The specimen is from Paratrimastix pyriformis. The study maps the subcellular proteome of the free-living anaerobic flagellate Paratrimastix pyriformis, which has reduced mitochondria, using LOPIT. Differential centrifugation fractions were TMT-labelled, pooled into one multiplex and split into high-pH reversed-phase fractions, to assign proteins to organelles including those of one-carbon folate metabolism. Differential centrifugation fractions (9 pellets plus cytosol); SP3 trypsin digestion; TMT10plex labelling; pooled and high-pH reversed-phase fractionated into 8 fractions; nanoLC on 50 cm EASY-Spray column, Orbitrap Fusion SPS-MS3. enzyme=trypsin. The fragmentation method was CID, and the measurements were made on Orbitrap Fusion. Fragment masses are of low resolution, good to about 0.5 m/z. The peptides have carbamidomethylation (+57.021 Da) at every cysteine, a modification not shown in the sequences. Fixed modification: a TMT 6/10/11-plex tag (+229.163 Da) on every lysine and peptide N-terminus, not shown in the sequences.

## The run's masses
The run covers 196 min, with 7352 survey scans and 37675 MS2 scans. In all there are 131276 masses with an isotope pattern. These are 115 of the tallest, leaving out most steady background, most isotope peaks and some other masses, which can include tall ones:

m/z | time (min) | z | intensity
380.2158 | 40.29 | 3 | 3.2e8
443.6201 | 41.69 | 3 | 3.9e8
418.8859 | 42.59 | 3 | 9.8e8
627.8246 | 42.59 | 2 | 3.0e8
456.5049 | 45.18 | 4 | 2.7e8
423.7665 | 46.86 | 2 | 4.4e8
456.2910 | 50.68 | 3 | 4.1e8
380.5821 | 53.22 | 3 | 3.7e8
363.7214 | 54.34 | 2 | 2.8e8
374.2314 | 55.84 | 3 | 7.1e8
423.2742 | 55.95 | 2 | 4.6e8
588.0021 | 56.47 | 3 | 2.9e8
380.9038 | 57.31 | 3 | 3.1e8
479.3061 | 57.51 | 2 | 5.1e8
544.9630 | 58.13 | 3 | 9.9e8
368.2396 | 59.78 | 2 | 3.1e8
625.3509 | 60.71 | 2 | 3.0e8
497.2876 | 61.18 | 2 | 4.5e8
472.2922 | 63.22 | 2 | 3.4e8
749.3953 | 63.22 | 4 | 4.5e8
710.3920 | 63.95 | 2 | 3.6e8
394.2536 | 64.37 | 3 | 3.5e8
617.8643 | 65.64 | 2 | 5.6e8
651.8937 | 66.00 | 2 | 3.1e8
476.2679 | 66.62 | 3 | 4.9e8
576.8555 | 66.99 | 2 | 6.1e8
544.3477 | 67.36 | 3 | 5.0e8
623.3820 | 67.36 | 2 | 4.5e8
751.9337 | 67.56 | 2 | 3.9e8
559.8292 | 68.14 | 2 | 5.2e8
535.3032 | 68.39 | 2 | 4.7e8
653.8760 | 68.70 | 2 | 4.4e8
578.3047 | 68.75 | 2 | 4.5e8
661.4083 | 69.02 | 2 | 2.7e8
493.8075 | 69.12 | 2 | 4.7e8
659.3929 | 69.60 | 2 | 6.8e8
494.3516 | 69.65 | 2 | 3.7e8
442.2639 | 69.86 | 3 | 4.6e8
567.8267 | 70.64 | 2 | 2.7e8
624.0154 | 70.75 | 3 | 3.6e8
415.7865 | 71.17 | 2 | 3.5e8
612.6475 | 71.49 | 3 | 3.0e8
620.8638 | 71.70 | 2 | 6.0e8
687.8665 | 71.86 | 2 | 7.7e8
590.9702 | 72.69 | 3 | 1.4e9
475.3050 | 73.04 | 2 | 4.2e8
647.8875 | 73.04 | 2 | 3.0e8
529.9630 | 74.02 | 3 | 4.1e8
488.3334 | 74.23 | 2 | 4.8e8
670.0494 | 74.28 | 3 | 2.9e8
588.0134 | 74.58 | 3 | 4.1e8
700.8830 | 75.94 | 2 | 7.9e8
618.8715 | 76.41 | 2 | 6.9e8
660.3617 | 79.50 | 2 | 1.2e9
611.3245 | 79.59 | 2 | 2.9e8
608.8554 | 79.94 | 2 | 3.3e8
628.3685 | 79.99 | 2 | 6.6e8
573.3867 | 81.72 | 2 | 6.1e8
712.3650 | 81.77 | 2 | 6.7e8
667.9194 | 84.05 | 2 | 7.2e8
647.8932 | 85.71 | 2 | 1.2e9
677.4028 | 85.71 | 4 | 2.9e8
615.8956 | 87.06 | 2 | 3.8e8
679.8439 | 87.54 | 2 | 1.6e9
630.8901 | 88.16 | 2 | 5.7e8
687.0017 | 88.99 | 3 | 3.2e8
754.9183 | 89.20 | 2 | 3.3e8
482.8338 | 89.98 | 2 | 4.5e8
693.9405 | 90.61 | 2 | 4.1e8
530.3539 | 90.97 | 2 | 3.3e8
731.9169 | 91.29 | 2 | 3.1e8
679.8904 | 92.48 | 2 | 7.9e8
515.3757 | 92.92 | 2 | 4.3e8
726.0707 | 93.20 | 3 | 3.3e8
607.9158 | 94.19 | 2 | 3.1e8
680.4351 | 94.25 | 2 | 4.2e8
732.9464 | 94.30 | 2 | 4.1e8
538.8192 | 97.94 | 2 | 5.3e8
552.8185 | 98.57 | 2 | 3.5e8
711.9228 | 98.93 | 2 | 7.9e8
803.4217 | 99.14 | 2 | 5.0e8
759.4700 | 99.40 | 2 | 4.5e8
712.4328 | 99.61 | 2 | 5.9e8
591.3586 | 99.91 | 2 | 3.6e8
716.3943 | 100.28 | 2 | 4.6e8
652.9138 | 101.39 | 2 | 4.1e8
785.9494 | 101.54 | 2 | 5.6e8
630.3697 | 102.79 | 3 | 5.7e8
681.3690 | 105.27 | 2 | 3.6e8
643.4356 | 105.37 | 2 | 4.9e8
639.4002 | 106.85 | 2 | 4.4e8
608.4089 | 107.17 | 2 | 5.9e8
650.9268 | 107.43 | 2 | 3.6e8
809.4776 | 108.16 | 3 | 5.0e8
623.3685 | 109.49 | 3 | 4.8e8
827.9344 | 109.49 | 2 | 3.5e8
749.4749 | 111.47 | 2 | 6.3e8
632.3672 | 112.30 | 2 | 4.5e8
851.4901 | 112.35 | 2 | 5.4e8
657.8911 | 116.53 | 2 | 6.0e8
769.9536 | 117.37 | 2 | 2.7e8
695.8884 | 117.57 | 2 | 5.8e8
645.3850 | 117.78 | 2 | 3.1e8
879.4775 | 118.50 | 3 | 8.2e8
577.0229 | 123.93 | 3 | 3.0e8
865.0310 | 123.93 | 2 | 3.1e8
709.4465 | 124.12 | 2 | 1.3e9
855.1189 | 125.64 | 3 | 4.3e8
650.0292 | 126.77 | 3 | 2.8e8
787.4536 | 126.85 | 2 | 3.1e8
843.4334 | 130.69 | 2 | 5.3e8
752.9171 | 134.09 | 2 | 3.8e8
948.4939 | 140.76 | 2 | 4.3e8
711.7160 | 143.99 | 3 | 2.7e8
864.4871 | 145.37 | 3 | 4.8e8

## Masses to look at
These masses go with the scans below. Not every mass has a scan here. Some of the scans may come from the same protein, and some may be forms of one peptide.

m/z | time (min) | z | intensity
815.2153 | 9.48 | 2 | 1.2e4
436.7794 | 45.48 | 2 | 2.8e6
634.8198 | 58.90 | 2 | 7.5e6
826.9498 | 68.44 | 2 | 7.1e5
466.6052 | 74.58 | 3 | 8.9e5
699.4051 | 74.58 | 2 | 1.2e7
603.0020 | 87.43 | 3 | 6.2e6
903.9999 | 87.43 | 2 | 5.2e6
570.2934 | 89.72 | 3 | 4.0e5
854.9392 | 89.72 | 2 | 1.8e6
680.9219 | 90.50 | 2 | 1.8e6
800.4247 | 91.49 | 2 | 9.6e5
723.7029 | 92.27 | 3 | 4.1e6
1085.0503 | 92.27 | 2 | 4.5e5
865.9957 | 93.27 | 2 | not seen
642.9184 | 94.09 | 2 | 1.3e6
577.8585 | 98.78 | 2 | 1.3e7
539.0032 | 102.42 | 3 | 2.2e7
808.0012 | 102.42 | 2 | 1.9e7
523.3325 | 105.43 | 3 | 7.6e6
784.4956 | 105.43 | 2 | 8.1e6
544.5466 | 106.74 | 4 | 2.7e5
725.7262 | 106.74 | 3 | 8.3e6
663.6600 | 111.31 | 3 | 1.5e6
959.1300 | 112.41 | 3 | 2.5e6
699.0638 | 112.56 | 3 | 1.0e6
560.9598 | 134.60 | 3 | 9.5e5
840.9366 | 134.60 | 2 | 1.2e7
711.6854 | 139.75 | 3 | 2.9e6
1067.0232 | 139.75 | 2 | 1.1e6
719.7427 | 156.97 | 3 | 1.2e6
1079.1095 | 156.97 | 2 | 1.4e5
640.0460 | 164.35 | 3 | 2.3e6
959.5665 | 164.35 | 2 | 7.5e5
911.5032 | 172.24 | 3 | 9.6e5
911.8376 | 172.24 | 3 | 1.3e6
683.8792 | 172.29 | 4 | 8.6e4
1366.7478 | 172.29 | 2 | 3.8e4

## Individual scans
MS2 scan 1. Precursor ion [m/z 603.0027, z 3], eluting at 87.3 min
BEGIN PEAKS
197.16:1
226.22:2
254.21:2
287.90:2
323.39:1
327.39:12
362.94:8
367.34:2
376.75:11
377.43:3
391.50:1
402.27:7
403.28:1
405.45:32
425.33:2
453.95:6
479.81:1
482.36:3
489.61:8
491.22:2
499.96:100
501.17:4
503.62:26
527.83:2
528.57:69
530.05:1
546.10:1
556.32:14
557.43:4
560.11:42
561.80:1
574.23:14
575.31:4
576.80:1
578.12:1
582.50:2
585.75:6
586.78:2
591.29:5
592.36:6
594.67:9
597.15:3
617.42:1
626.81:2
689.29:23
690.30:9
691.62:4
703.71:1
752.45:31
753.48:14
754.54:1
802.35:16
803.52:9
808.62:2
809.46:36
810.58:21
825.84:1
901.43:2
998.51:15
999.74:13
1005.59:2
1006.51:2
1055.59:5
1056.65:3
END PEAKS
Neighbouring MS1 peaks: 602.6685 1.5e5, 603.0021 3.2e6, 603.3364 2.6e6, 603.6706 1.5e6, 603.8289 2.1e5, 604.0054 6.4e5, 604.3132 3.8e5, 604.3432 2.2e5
Fragment annotation: 574.23 y5, 689.29 y6, 802.35 y7, 901.43 y8, 998.51 y9, 499.96 y9(2+), 1055.59 y10, 528.57 y10(2+), 402.27 b2, 556.32 b4, 327.39 b5(2+), 752.45 b6, 376.75 b6(2+), 809.46 b7, 405.45 b7(2+), 453.95 b8(2+), 1005.59 b9, 503.62 b9(2+), 560.11 b10(2+), 597.15 p-H2O(3+), 403.28 b2 13C, 557.43 b4 13C, 575.31 y5 13C, 690.30 y6 13C, 753.48 b6 13C, 803.52 y7 13C, 810.58 b7 13C, 1056.65 y10 13C
Plausible peptides:
1. TAPGPVGPVIDPNSTR: high

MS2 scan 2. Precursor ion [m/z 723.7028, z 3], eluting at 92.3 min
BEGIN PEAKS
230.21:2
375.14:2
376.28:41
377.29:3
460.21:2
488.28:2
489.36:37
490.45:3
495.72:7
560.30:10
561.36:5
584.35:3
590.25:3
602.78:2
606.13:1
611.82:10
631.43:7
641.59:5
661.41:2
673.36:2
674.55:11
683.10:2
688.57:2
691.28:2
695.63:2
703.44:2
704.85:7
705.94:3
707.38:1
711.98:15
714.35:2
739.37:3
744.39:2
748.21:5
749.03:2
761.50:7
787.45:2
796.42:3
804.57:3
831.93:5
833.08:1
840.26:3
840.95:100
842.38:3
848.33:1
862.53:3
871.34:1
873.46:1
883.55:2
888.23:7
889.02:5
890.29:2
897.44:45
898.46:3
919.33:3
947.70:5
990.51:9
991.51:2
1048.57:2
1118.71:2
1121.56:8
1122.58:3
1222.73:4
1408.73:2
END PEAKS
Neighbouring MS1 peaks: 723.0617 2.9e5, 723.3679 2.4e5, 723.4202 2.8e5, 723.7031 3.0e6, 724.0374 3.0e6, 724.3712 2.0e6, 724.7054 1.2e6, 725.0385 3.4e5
Fragment annotation: 376.28 y1, 489.36 y2, 560.30 y3, 674.55 y4, 761.50 y5, 947.70 y7, 1048.57 y8, 919.33 b6, 990.51 b7, 1121.56 b8, 1222.73 b9, 611.82 b9(2+), 1408.73 b11, 704.85 b11(2+), 840.95 b14(2+), 897.44 b15(2+), 744.39 y5-NH3, 602.78 b9-H2O(2+), 631.43 b10-H2O(2+), 739.37 b12-H2O(2+), 796.42 b13-H2O(2+), 831.93 b14-H2O(2+), 377.29 y1 13C, 490.45 y2 13C, 991.51 b7 13C, 1122.58 b8 13C
Plausible peptides:
1. ISCEEAAMTGESNAIK: high

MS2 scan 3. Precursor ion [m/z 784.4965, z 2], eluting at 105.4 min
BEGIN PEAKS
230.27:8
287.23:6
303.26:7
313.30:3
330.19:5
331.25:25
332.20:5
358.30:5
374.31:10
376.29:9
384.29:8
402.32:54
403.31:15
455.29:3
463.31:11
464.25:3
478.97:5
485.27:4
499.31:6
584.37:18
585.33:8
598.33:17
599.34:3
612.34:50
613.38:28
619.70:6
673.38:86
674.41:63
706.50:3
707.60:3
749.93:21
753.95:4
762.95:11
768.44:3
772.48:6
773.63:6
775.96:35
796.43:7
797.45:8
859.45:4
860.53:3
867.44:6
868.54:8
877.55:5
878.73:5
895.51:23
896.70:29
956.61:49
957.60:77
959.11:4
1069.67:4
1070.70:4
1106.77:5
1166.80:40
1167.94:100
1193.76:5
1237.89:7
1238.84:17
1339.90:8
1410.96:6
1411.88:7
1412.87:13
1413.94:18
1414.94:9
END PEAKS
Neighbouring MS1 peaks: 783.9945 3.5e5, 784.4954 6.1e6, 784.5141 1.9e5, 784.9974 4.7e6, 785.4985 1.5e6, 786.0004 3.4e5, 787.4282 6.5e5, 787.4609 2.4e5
Fragment annotation: 376.29 y1, 463.31 y2, 673.38 y4, 772.48 y5, 859.45 y6, 956.61 y7, 478.97 y7(2+), 1069.67 y8, 1166.80 y9, 1237.89 y10, 331.25 b1, 402.32 b2, 499.31 b3, 612.34 b4, 796.43 b6, 895.51 b7, 358.30 y1-H2O, 384.29 b2-H2O, 877.55 b7-H2O, 303.26 a1, 374.31 a2, 584.37 a4, 768.44 a6, 775.96 p-H2O(2+), 403.31 b2 13C, 464.25 y2 13C
Plausible peptides:
1. TAPLPSVPLSK: high

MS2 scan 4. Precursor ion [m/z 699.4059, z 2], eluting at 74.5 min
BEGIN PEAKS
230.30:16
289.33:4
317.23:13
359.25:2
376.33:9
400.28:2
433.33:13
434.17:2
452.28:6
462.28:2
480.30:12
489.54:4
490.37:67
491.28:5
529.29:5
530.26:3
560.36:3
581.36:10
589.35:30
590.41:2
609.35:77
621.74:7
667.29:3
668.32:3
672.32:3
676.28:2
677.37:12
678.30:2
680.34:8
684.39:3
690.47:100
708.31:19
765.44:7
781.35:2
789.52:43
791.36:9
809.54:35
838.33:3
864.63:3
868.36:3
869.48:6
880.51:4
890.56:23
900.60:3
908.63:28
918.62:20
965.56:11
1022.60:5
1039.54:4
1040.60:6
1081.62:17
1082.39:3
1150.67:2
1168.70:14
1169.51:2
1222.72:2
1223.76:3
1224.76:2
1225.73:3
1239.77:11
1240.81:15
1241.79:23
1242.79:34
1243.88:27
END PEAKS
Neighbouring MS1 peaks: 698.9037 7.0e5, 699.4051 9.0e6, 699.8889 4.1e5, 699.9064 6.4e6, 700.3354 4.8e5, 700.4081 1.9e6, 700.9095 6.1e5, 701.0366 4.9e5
Fragment annotation: 376.33 y1, 433.33 y2, 490.37 y3, 589.35 y4, 789.52 y6, 918.62 y7, 1081.62 y8, 317.23 b1, 480.30 b2, 609.35 b3, 708.31 b4, 809.54 b5, 908.63 b6, 965.56 b7, 1022.60 b8, 359.25 y1-NH3, 900.60 y7-H2O, 462.28 b2-H2O, 791.36 b5-H2O, 890.56 b6-H2O, 289.33 a1, 452.28 a2, 581.36 a3, 880.51 a6, 434.17 y2 13C, 491.28 y3 13C, 590.41 y4 13C
Plausible peptides:
1. SYEVTVGGK: high

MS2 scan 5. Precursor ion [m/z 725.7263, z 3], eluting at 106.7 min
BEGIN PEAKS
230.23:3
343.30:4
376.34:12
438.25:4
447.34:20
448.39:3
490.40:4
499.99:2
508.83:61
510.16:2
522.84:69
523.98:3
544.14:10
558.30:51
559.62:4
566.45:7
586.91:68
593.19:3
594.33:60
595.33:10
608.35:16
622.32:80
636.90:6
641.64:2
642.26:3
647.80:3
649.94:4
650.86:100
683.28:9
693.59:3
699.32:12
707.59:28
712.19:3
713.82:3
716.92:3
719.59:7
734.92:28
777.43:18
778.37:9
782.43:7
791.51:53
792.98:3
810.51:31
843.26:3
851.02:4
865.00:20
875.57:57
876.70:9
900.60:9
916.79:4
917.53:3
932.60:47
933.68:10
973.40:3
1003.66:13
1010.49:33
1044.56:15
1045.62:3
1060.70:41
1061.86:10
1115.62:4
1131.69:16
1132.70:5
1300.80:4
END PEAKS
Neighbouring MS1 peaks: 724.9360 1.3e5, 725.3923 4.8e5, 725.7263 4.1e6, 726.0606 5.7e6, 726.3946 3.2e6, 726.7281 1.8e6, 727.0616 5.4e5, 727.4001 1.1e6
Fragment annotation: 376.34 y1, 447.34 y2, 594.33 y3, 707.59 y4, 875.57 y6, 438.25 y6(2+), 932.60 y7, 1003.66 y8, 1060.70 y9, 1131.69 y10, 566.45 y10(2+), 683.28 y12(2+), 343.30 b1, 490.40 b2, 810.51 b4, 1044.56 b6, 522.84 b6(2+), 1115.62 b7, 558.30 b7(2+), 586.91 b8(2+), 1300.80 b10, 650.86 b10(2+), 699.32 b11(2+), 734.92 b12(2+), 791.51 b13(2+), 865.00 b14(2+), 900.60 b15(2+), 622.32 b9(2+) or a3, 448.39 y2 13C, 595.33 y3 13C, 876.70 y6 13C, 933.68 y7 13C, 1045.62 b6 13C, 1061.86 y9 13C, 1132.70 y10 13C
Plausible peptides:
1. LFCCPHAGAGPAIFAK: high

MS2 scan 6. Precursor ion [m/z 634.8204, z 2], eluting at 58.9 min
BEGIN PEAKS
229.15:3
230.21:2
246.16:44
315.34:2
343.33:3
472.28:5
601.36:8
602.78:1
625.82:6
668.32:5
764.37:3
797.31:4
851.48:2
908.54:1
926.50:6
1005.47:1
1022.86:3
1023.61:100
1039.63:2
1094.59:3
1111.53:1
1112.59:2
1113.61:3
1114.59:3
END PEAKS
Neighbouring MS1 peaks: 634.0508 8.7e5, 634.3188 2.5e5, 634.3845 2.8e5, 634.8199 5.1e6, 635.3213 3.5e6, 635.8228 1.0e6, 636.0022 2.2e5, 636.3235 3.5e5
Fragment annotation: 246.16 y2, 668.32 y6, 797.31 y7, 926.50 y8, 343.33 b1, 472.28 b2, 601.36 b3, 764.37 b4, 851.48 b5, 1023.61 b7, 1094.59 b8, 229.15 y2-NH3, 1005.47 b7-H2O, 315.34 a1, 625.82 p-H2O(2+)
Plausible peptides:
1. IEEYSGDAR: high

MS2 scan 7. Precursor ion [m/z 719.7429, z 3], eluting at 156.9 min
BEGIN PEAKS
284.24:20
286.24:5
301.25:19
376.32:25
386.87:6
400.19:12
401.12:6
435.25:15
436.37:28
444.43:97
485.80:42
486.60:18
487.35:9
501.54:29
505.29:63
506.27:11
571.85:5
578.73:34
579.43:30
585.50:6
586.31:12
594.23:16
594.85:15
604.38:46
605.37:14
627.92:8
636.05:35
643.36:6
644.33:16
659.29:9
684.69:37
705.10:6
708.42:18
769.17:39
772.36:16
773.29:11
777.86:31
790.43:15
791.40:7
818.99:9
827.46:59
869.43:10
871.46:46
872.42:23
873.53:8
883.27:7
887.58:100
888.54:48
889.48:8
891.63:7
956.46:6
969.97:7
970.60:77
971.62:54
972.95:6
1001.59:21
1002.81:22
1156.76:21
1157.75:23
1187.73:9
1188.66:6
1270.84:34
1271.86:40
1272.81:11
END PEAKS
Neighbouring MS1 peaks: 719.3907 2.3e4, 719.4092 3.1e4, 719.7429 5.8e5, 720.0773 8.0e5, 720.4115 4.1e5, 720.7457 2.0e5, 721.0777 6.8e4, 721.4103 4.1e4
Fragment annotation: 376.32 y1, 505.29 y2, 604.38 y3, 790.43 y4, 887.58 y5, 444.43 y5(2+), 1001.59 y6, 501.54 y6(2+), 1187.73 y7, 594.23 y7(2+), 644.33 y8(2+), 659.29 b4, 871.46 b6, 436.37 b6(2+), 970.60 b7, 485.80 b7(2+), 1156.76 b8, 578.73 b8(2+), 1270.84 b9, 636.05 b9(2+), 684.69 b10(2+), 777.86 b11(2+), 891.63 b13(2+), 585.50 y7-H2O(2+), 586.31 y3-H2O or y7-NH3(2+), 506.27 y2 13C, 605.37 y3 13C, 791.40 y4 13C, 872.42 b6 13C, 888.54 y5 13C, 971.62 b7 13C, 1188.66 y7 13C
Plausible peptides:
1. NISDLVVWNPWVEK: high

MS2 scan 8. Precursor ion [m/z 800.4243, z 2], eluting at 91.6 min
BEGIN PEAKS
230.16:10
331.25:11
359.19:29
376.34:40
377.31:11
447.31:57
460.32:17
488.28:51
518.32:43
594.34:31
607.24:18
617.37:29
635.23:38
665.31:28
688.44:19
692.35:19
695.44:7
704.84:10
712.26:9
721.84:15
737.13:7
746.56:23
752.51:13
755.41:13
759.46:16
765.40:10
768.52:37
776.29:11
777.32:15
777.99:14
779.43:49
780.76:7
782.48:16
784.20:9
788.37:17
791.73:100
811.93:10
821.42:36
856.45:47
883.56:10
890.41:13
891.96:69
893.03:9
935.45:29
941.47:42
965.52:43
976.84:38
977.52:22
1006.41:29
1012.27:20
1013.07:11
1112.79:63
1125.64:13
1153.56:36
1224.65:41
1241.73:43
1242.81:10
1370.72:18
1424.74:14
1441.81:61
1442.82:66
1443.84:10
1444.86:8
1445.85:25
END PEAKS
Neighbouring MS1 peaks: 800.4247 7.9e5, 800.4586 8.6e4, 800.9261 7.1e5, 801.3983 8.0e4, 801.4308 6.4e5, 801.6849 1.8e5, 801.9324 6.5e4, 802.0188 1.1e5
Fragment annotation: 376.34 y1, 447.31 y2, 594.34 y3, 665.31 y4, 779.43 y5, 965.52 y7, 1112.79 y8, 1241.73 y9, 359.19 b1, 488.28 b2, 635.23 b3, 692.35 b4, 821.42 b5, 935.45 b6, 1006.41 b7, 1153.56 b8, 1224.65 b9, 617.37 b3-H2O, 331.25 a1, 460.32 a2, 607.24 a3, 791.73 p-H2O(2+), 377.31 y1 13C, 1242.81 y9 13C
Plausible peptides:
1. EEFGENAFAK: high

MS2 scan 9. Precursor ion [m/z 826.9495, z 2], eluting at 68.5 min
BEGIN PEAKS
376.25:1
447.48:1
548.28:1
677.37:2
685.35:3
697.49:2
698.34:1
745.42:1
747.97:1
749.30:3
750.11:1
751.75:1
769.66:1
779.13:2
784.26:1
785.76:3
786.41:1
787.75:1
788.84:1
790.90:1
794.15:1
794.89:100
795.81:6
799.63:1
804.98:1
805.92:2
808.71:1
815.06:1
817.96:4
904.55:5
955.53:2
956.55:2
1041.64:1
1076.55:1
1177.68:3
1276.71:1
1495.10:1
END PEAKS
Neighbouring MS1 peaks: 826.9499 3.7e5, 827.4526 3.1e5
Fragment annotation: 376.25 y1, 677.37 y4, 904.55 y6, 1177.68 y9, 749.30 b5, 817.96 p-H2O(2+), 750.11 b5 13C
Plausible peptides:
1. M(ox)VTGDNIETAK: fairly high

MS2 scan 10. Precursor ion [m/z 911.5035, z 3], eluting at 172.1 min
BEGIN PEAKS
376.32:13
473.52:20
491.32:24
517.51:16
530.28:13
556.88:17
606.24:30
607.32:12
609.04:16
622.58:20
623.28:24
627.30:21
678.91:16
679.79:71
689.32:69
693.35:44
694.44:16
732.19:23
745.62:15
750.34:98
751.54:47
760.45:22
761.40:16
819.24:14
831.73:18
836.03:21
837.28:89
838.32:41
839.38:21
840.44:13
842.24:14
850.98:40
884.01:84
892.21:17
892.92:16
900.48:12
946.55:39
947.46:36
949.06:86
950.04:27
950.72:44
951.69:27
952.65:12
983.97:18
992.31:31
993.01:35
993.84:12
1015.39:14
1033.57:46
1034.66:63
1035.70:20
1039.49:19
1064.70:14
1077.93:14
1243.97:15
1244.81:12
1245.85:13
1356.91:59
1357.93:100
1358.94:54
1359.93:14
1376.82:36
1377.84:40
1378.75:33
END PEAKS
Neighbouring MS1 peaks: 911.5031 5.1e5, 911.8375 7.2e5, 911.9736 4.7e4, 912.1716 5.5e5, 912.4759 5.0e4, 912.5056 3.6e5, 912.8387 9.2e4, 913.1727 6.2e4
Fragment annotation: 376.32 y1, 491.32 y2, 606.24 y3, 693.35 y4, 750.34 y5, 837.28 y6, 950.72 y7, 1376.82 y11, 745.62 y12(2+), 760.45 b5, 946.55 b6, 1033.57 b7, 1356.91 b10, 678.91 b10(2+), 892.21 b14(2+), 992.31 b16(2+), 689.32 b4 or y11(2+), 607.32 y3 13C, 694.44 y4 13C, 838.32 y6 13C, 951.69 y7 13C
Plausible peptides:
1. VFNVAWSPLLPDTLISGSDDK: high

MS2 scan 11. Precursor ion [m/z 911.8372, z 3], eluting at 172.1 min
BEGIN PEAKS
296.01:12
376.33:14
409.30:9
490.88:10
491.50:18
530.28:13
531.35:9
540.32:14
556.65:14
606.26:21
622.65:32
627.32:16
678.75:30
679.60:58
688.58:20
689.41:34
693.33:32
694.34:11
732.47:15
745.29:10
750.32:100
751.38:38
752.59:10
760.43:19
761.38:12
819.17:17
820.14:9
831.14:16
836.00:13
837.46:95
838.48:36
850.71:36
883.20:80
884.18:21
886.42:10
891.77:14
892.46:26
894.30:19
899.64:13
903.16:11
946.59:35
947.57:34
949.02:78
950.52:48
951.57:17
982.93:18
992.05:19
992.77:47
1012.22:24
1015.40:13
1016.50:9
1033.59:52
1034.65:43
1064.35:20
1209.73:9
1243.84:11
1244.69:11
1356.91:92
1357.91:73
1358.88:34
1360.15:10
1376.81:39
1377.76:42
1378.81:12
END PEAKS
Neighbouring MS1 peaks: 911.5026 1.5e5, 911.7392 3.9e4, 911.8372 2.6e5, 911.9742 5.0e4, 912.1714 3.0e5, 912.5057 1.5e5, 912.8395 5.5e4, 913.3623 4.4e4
Fragment annotation: 376.33 y1, 606.26 y3, 693.33 y4, 750.32 y5, 837.46 y6, 950.52 y7, 1376.81 y11, 745.29 y12(2+), 850.71 y14(2+), 894.30 y15(2+), 689.41 b4, 760.43 b5, 946.59 b6, 1033.59 b7, 1243.84 b9, 1356.91 b10, 678.75 b10(2+), 949.02 b15(2+), 992.05 b16(2+), 1064.35 b18(2+), 883.20 b14-H2O(2+), 732.47 a5 or y5-H2O, 694.34 y4 13C, 751.38 y5 13C, 838.48 y6 13C, 951.57 y7 13C, 1034.65 b7 13C, 1244.69 b9 13C, 1357.91 b10 13C, 1377.76 y11 13C
Plausible peptides:
1. VFNVAWSPLLPDTLISGSDDK with an M+1 precursor: high

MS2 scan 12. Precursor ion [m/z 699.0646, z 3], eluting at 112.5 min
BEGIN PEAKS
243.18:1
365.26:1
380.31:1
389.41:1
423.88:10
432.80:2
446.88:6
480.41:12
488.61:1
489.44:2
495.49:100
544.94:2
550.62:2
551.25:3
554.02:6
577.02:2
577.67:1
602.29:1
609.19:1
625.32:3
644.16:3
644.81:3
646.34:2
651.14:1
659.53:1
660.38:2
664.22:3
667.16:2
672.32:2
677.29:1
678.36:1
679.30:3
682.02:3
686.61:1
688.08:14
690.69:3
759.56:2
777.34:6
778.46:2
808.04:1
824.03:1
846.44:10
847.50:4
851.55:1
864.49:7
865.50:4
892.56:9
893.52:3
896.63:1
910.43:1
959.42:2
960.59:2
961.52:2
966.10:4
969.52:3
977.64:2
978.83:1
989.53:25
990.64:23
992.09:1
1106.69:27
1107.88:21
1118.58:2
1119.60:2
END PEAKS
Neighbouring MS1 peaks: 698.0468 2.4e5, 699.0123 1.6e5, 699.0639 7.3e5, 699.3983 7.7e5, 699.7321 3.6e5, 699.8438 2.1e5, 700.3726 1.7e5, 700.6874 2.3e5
Fragment annotation: 625.32 y5, 892.56 y8, 446.88 y8(2+), 989.53 y9, 495.49 y9(2+), 1118.58 y10, 664.22 b4, 864.49 b6, 977.64 b7, 1106.69 b8, 679.30 y6-NH3, 846.44 b6-H2O, 847.50 b6-H2O 13C, 865.50 b6 13C, 893.52 y8 13C, 978.83 b7 13C, 1107.88 b8 13C
Plausible peptides:
1. YIASLSLEPPVAAHIER: high

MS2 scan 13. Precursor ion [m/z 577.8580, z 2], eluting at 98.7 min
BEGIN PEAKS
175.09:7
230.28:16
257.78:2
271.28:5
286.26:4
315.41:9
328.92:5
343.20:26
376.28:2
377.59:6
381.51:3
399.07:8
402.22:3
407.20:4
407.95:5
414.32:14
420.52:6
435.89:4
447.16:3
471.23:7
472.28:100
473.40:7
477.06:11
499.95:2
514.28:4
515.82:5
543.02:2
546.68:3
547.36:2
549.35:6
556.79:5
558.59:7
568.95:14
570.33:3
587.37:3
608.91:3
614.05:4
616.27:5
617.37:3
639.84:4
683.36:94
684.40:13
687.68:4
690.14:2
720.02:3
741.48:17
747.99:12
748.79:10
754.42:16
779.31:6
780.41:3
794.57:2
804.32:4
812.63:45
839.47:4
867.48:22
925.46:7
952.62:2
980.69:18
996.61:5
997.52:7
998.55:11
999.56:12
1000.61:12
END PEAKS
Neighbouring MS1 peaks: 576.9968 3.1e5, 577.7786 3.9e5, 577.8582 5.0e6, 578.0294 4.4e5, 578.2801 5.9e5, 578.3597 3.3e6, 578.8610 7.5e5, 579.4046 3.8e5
Fragment annotation: 175.09 y1, 472.28 y4, 587.37 y5, 684.40 y6, 741.48 y7, 812.63 y8, 343.20 b1, 414.32 b2, 471.23 b3, 683.36 b5, 754.42 b6, 867.48 b7, 980.69 b8, 570.33 y5-NH3, 839.47 a7, 952.62 a8, 568.95 p-H2O(2+), 473.40 y4 13C
Plausible peptides:
1. LAGPDALLR: high

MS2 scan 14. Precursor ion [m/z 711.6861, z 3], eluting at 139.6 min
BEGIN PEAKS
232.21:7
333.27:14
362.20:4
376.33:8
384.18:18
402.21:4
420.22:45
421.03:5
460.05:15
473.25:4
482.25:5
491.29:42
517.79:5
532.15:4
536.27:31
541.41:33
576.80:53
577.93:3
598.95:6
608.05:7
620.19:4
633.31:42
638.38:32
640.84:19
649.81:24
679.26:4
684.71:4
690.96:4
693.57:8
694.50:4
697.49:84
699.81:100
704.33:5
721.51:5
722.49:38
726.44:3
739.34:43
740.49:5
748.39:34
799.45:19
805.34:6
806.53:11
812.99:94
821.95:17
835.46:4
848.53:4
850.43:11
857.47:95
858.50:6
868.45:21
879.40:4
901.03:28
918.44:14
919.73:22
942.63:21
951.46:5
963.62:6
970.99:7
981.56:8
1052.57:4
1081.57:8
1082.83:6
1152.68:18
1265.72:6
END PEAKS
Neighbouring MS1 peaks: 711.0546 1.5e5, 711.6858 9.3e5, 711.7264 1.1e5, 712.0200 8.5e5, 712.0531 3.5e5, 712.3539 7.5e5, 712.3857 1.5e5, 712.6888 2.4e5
Fragment annotation: 232.21 y2, 420.22 y4, 491.29 y5, 638.38 y6, 739.34 y7, 868.45 y8, 981.56 y9, 1052.57 y10, 805.34 b5, 918.44 b6, 460.05 b6(2+), 1081.57 b7, 541.41 b7(2+), 1152.68 b8, 576.80 b8(2+), 1265.72 b9, 633.31 b9(2+), 748.39 b11(2+), 821.95 b12(2+), 857.47 b13(2+), 901.03 b14(2+), 951.46 b15(2+), 402.21 y4-H2O, 850.43 y8-H2O, 482.25 y9-H2O(2+), 517.79 y10-H2O(2+), 812.99 b12-H2O(2+), 848.53 b13-H2O(2+), 942.63 b15-H2O(2+), 970.99 b16-H2O(2+), 333.27 y3 or a1, 421.03 y4 13C, 740.49 y7 13C
Plausible peptides:
1. MEEGELYAIETFASTGR: high

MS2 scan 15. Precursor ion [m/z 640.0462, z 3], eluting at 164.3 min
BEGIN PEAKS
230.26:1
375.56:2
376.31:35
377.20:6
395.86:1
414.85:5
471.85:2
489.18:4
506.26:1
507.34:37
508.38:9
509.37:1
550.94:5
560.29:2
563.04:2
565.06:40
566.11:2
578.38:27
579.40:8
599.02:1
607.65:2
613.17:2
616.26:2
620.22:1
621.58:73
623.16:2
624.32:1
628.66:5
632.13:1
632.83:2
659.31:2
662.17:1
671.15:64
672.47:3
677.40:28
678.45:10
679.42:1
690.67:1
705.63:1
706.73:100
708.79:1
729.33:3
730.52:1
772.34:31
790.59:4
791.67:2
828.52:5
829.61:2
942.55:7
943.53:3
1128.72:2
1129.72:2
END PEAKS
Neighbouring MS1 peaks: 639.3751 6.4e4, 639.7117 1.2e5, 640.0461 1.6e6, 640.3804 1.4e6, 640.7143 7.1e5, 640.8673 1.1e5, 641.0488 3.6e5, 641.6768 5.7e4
Fragment annotation: 376.31 y1, 507.34 y2, 578.38 y3, 677.40 y4, 790.59 y5, 729.33 b5, 828.52 b6, 414.85 b6(2+), 942.55 b7, 1128.72 b8, 565.06 b8(2+), 621.58 b9(2+), 671.15 b10(2+), 706.73 b11(2+), 772.34 b12(2+), 377.20 y1 13C, 508.38 y2 13C, 579.40 y3 13C, 678.45 y4 13C, 730.52 b5 13C, 791.67 y5 13C, 829.61 b6 13C, 943.53 b7 13C, 1129.72 b8 13C
Plausible peptides:
1. TDVALVNWIVAMK: high

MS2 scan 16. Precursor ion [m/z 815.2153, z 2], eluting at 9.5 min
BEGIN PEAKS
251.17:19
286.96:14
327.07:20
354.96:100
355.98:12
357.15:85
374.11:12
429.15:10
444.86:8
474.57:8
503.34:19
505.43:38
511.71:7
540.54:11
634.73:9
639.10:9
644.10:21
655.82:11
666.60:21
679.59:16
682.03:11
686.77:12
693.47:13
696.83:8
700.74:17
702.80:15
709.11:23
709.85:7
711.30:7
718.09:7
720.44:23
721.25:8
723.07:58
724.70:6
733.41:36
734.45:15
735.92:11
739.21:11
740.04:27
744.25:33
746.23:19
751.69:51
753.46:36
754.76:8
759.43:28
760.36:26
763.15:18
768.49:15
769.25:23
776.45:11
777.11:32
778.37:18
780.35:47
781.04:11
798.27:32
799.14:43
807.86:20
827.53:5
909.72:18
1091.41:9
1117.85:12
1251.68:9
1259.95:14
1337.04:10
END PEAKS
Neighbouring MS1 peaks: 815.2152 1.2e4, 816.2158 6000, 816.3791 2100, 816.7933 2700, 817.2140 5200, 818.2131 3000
Fragment annotation: no ion series assigned
Plausible peptides: unassigned

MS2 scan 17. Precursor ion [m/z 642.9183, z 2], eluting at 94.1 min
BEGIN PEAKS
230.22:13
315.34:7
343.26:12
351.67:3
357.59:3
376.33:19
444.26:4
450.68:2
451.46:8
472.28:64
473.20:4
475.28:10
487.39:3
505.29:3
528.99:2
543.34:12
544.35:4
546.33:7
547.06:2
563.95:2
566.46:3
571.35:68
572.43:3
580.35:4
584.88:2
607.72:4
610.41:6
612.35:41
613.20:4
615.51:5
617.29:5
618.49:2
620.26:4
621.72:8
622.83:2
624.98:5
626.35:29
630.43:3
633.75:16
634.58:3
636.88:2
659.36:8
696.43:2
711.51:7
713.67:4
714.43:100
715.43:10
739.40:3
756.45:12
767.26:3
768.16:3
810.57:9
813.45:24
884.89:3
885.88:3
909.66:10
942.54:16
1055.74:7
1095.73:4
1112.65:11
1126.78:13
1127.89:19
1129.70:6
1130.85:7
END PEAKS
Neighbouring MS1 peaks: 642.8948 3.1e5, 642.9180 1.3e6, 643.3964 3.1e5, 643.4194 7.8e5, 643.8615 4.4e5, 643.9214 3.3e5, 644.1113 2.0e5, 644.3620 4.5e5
Fragment annotation: 376.33 y1, 475.28 y2, 546.33 y3, 714.43 y5, 813.45 y6, 942.54 y7, 343.26 b1, 472.28 b2, 571.35 b3, 739.40 b5, 810.57 b6, 909.66 b7, 696.43 y5-H2O, 315.34 a1, 444.26 a2, 543.34 a3, 633.75 p-H2O(2+), 473.20 b2 13C, 572.43 b3 13C, 715.43 y5 13C
Plausible peptides:
1. LEVPAAVK: high

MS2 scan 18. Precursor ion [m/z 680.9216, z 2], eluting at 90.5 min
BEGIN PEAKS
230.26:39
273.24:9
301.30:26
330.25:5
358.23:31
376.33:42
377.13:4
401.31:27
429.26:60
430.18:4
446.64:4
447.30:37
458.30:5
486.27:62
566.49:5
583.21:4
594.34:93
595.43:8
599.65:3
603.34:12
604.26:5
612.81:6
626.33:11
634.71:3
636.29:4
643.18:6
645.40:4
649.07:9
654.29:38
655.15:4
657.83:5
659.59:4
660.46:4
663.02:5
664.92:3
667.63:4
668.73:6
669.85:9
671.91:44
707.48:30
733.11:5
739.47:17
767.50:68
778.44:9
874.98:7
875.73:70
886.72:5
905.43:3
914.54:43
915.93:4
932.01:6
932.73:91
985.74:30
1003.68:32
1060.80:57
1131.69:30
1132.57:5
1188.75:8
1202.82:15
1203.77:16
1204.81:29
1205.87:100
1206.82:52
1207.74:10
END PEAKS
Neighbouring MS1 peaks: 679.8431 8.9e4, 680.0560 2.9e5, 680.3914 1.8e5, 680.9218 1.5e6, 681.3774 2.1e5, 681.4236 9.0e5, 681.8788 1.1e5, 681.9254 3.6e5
Against scan 5, this peptide measures about 814.33 Da lighter. The peaks in common include scan 5's y1, y2, y3, y4, y6, y7, y8 and y9. Moved by the same mass: scan 5's b7 to 301.30 (b1 here), b10 to 486.27 (b4 here).
Fragment annotation: 376.33 y1, 447.30 y2, 594.34 y3, 707.48 y4, 778.44 y5, 875.73 y6, 932.73 y7, 1003.68 y8, 1060.80 y9, 301.30 b1, 358.23 b2, 429.26 b3, 486.27 b4, 654.29 b6, 767.50 b7, 914.54 b8, 985.74 b9, 636.29 b6-H2O, 273.24 a1, 330.25 a2, 401.31 a3, 458.30 a4, 626.33 a6, 739.47 a7, 671.91 p-H2O(2+), 377.13 y1 13C, 430.18 b3 13C, 595.43 y3 13C, 655.15 b6 13C
Plausible peptides:
1. AGAGPAIFAK: high

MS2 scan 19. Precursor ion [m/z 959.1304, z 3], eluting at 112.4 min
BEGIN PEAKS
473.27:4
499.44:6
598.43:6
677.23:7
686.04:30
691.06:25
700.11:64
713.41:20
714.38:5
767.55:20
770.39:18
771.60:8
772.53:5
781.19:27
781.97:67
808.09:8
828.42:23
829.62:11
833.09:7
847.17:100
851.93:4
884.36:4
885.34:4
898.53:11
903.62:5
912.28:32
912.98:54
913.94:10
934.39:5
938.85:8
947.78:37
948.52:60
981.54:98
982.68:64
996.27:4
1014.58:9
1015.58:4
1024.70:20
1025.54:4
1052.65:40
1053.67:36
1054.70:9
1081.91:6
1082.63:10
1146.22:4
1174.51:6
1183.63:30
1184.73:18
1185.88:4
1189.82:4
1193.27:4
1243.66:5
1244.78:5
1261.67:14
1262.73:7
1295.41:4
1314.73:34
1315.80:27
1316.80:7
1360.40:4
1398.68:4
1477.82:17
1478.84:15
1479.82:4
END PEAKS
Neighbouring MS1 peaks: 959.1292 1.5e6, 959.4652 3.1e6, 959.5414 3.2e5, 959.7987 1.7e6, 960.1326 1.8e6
Fragment annotation: 473.27 y4, 770.39 y7, 884.36 y8, 981.54 y9, 1052.65 y10, 1183.63 y11, 1314.73 y12, 1477.82 y13, 808.09 y14(2+), 1024.70 y18(2+), 1081.91 y19(2+), 1295.41 y23(2+), 499.44 b3, 598.43 b4, 713.41 b5, 828.42 b6, 885.34 b7, 1014.58 b8, 1174.51 b9, 1261.67 b10, 1398.68 b11, 700.11 b11(2+), 781.19 b12(2+), 847.17 b13(2+), 912.28 b14(2+), 947.78 b15(2+), 1243.66 b10-H2O, 691.06 b11-H2O(2+), 714.38 b5 13C, 982.68 y9 13C, 1015.58 b8 13C, 1184.73 y11 13C, 1262.73 b10 13C, 1315.80 y12 13C, 1478.84 y13 13C
Plausible peptides:
1. GLVVDDGECSHYMMAPNPSLANIR: high

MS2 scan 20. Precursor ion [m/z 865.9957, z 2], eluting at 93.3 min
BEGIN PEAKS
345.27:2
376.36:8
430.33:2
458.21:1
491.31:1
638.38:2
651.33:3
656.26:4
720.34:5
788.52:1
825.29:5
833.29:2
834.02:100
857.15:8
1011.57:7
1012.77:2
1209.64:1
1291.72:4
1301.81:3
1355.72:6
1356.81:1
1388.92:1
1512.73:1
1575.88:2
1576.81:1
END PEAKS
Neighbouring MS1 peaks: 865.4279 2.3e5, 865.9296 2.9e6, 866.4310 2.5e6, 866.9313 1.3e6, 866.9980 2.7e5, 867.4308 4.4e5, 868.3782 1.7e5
Fragment annotation: 376.36 y1, 1301.81 y10, 651.33 y10(2+), 430.33 b2, 1355.72 b11, 1209.64 b9-H2O, 857.15 p-H2O(2+), 1356.81 b11 13C
Plausible peptides:
1. LSPPAFQQEAGK: fairly high

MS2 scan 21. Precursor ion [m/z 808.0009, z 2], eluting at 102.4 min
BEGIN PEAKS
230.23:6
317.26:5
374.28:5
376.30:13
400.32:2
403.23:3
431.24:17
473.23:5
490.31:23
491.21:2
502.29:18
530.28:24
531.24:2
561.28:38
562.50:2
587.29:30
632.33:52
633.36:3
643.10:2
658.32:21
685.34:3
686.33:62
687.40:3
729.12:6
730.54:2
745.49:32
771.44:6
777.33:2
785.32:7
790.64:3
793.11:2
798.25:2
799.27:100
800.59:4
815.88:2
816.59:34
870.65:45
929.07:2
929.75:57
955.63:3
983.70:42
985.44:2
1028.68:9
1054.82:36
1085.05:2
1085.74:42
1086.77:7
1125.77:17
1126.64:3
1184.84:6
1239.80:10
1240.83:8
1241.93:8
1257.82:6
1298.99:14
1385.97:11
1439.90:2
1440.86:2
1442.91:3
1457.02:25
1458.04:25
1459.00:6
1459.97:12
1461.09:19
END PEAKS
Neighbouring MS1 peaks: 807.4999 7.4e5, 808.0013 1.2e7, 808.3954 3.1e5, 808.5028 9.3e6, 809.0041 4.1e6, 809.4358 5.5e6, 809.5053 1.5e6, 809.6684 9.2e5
Fragment annotation: 376.30 y1, 490.31 y2, 561.28 y3, 632.33 y4, 745.49 y5, 816.59 y6, 929.75 y7, 1028.68 y8, 1085.74 y9, 1184.84 y10, 1298.99 y12, 317.26 b1, 374.28 b2, 431.24 b3, 530.28 b4, 587.29 b5, 686.33 b6, 870.65 b8, 983.70 b9, 1054.82 b10, 1125.77 b11, 1239.80 b12, 473.23 y2-NH3, 403.23 a3, 502.29 a4, 771.44 a7, 955.63 a9, 799.27 p-H2O(2+), 491.21 y2 13C, 531.24 b4 13C, 633.36 y4 13C, 687.40 b6 13C, 1086.77 y9 13C, 1126.64 b11 13C, 1240.83 b12 13C
Plausible peptides:
1. SGGVGVIALAANK: high

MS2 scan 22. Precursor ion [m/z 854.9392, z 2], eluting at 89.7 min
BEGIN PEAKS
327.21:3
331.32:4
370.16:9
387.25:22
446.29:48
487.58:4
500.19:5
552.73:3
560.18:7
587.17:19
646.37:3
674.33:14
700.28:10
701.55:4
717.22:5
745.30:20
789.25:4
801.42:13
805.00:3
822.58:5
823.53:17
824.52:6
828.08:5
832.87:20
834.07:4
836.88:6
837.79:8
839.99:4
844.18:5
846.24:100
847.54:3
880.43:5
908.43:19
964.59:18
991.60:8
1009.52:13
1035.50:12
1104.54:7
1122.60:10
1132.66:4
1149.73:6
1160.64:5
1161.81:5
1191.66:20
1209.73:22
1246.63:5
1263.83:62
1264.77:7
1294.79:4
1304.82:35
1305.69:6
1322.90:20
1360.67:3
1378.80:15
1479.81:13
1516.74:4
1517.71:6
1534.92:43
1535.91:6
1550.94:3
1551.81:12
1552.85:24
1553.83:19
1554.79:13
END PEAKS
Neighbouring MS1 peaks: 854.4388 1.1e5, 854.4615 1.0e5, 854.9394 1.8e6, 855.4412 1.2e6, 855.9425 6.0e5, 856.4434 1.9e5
Fragment annotation: 387.25 y3, 500.19 y4, 587.17 y5, 700.28 y6, 801.42 y7, 964.59 y8, 1035.50 y9, 1149.73 y10, 1263.83 y11, 1378.80 y12, 331.32 b1, 446.29 b2, 560.18 b3, 674.33 b4, 745.30 b5, 908.43 b6, 1009.52 b7, 1122.60 b8, 1209.73 b9, 1322.90 b10, 1534.92 b12, 370.16 y3-NH3, 1132.66 y10-NH3, 1246.63 y11-NH3, 1360.67 y12-H2O, 991.60 b7-H2O, 1104.54 b8-H2O, 1191.66 b9-H2O, 1304.82 b10-H2O, 1516.74 b12-H2O, 1517.71 b12-NH3, 646.37 a4, 880.43 a6, 1294.79 a10, 846.24 p-H2O(2+), 1264.77 y11 13C, 1535.91 b12 13C
Plausible peptides:
1. TDNNAYTLSIPDR: high

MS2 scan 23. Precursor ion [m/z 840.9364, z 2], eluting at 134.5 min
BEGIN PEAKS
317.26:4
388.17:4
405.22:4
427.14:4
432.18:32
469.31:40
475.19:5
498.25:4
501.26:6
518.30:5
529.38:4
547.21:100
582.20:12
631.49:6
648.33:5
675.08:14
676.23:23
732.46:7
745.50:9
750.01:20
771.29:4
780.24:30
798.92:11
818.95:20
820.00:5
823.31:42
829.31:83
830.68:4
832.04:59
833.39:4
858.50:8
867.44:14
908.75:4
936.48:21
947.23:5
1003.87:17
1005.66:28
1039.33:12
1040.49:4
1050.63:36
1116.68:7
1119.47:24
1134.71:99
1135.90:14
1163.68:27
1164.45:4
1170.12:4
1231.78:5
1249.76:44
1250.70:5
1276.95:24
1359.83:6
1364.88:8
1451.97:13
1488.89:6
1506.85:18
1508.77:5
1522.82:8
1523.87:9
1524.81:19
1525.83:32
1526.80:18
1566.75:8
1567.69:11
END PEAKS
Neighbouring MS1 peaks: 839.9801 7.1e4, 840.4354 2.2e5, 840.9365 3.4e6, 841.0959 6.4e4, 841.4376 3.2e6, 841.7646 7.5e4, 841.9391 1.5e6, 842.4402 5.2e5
Fragment annotation: 405.22 y3, 518.30 y4, 631.49 y5, 745.50 y6, 858.50 y7, 1005.66 y8, 1134.71 y9, 1249.76 y10, 1364.88 y11, 317.26 b1, 432.18 b2, 547.21 b3, 676.23 b4, 823.31 b5, 936.48 b6, 1050.63 b7, 1163.68 b8, 1276.95 b9, 1506.85 b11, 388.17 y3-NH3, 501.26 y4-NH3, 1116.68 y9-H2O, 1231.78 y10-H2O, 529.38 b3-H2O, 1359.83 b10-H2O, 1488.89 b11-H2O, 648.33 a4, 832.04 p-H2O(2+), 1135.90 y9 13C, 1250.70 y10 13C
Plausible peptides:
1. SDDEFLNLLTER: high

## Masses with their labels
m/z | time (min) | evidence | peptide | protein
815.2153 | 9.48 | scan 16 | not assigned | -
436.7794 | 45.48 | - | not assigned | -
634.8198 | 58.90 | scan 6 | IEEYSGDAR | Methionine aminopeptidase 2 (A0ABQ8UIP8)
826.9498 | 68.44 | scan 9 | M(ox)VTGDNIETAK | Ion-transporting P-type ATPase (A0ABQ8UIY2)
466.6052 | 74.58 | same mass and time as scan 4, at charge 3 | SYEVTVGGK | Methionine aminopeptidase 2 (A0ABQ8UIP8)
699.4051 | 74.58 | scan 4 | SYEVTVGGK | Methionine aminopeptidase 2 (A0ABQ8UIP8)
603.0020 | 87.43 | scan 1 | TAPGPVGPVIDPNSTR | Ion-transporting P-type ATPase (A0ABQ8UIY2)
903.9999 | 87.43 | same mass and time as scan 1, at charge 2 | TAPGPVGPVIDPNSTR | Ion-transporting P-type ATPase (A0ABQ8UIY2)
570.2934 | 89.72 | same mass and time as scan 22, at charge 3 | TDNNAYTLSIPDR | glucose-6-phosphate 1-epimerase (A0ABQ8UCI7)
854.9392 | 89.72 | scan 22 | TDNNAYTLSIPDR | glucose-6-phosphate 1-epimerase (A0ABQ8UCI7)
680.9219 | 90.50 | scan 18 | AGAGPAIFAK | Beta-ketoacyl synthase (A0ABQ8UV11)
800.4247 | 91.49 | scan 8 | EEFGENAFAK | Ion-transporting P-type ATPase (A0ABQ8UIY2)
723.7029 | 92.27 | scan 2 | ISCEEAAMTGESNAIK | Ion-transporting P-type ATPase (A0ABQ8UIY2)
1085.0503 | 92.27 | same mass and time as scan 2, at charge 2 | ISCEEAAMTGESNAIK | Ion-transporting P-type ATPase (A0ABQ8UIY2)
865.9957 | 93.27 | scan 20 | LSPPAFQQEAGK | Vegetative incompatibility protein HET-E-1 (A0ABQ8UKT9)
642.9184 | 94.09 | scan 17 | LEVPAAVK | Ion-transporting P-type ATPase (A0ABQ8UIY2)
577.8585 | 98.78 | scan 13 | LAGPDALLR | Methionine aminopeptidase 2 (A0ABQ8UIP8)
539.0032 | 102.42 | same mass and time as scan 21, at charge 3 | SGGVGVIALAANK | Ras-related protein Rab-5C (A0ABQ8UWB4)
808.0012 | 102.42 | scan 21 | SGGVGVIALAANK | Ras-related protein Rab-5C (A0ABQ8UWB4)
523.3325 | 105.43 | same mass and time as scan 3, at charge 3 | TAPLPSVPLSK | Methionine aminopeptidase 2 (A0ABQ8UIP8)
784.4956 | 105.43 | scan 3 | TAPLPSVPLSK | Methionine aminopeptidase 2 (A0ABQ8UIP8)
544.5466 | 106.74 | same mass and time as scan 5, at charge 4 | LFCCPHAGAGPAIFAK | Beta-ketoacyl synthase (A0ABQ8UV11)
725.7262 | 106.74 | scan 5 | LFCCPHAGAGPAIFAK | Beta-ketoacyl synthase (A0ABQ8UV11)
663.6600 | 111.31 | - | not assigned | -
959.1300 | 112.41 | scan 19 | GLVVDDGECSHYMMAPNPSLANIR | Methionine aminopeptidase 2 (A0ABQ8UIP8)
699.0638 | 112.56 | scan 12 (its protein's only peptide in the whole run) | YIASLSLEPPVAAHIER | Glutamate--cysteine ligase (A0ABQ8U3M7) (rests on one peptide)
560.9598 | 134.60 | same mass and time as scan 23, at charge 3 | SDDEFLNLLTER | Beta-ketoacyl synthase (A0ABQ8UV11)
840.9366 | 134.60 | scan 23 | SDDEFLNLLTER | Beta-ketoacyl synthase (A0ABQ8UV11)
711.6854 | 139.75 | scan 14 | MEEGELYAIETFASTGR | Methionine aminopeptidase 2 (A0ABQ8UIP8)
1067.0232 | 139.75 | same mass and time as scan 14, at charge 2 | MEEGELYAIETFASTGR | Methionine aminopeptidase 2 (A0ABQ8UIP8)
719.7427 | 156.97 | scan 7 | NISDLVVWNPWVEK | glucose-6-phosphate 1-epimerase (A0ABQ8UCI7)
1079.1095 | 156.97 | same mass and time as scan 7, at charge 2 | NISDLVVWNPWVEK | glucose-6-phosphate 1-epimerase (A0ABQ8UCI7)
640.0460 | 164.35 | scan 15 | TDVALVNWIVAMK | Ion-transporting P-type ATPase (A0ABQ8UIY2)
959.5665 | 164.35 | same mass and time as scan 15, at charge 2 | TDVALVNWIVAMK | Ion-transporting P-type ATPase (A0ABQ8UIY2)
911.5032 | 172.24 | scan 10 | VFNVAWSPLLPDTLISGSDDK | Vegetative incompatibility protein HET-E-1 (A0ABQ8UKT9)
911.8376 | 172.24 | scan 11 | VFNVAWSPLLPDTLISGSDDK with an M+1 precursor | Vegetative incompatibility protein HET-E-1 (A0ABQ8UKT9)
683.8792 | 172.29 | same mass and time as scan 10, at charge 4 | VFNVAWSPLLPDTLISGSDDK | Vegetative incompatibility protein HET-E-1 (A0ABQ8UKT9)
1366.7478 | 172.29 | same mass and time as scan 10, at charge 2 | VFNVAWSPLLPDTLISGSDDK | Vegetative incompatibility protein HET-E-1 (A0ABQ8UKT9)

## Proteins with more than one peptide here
- Scans 1, 2, 8, 9, 15 and 17: 6 peptides of Ion-transporting P-type ATPase (PAPYR_5948, A0ABQ8UIY2). These scans cover residues 6-21, 86-95, 222-237, 534-546, 725-732 and 743-753 of its 1211 residues.
- Scans 3, 4, 6, 13, 14 and 19: 6 peptides of Methionine aminopeptidase 2 (PAPYR_4890, A0ABQ8UIP8). These scans cover residues 110-120, 132-140, 286-294, 306-314 and 353-393 of its 476 residues.
- Scans 5, 18 and 23: 3 peptides of Beta-ketoacyl synthase (PAPYR_159, A0ABQ8UV11). These scans cover residues 27-42 and 145-156 of its 263 residues.
- Scans 7 and 22: 2 peptides of glucose-6-phosphate 1-epimerase (PAPYR_7627, A0ABQ8UCI7). These scans cover residues 15-27 and 248-261 of its 304 residues.
- Scans 10, 11 and 20: 2 peptides of Vegetative incompatibility protein HET-E-1 (PAPYR_5770, A0ABQ8UKT9). These scans cover residues 170-181 and 555-575 of its 721 residues.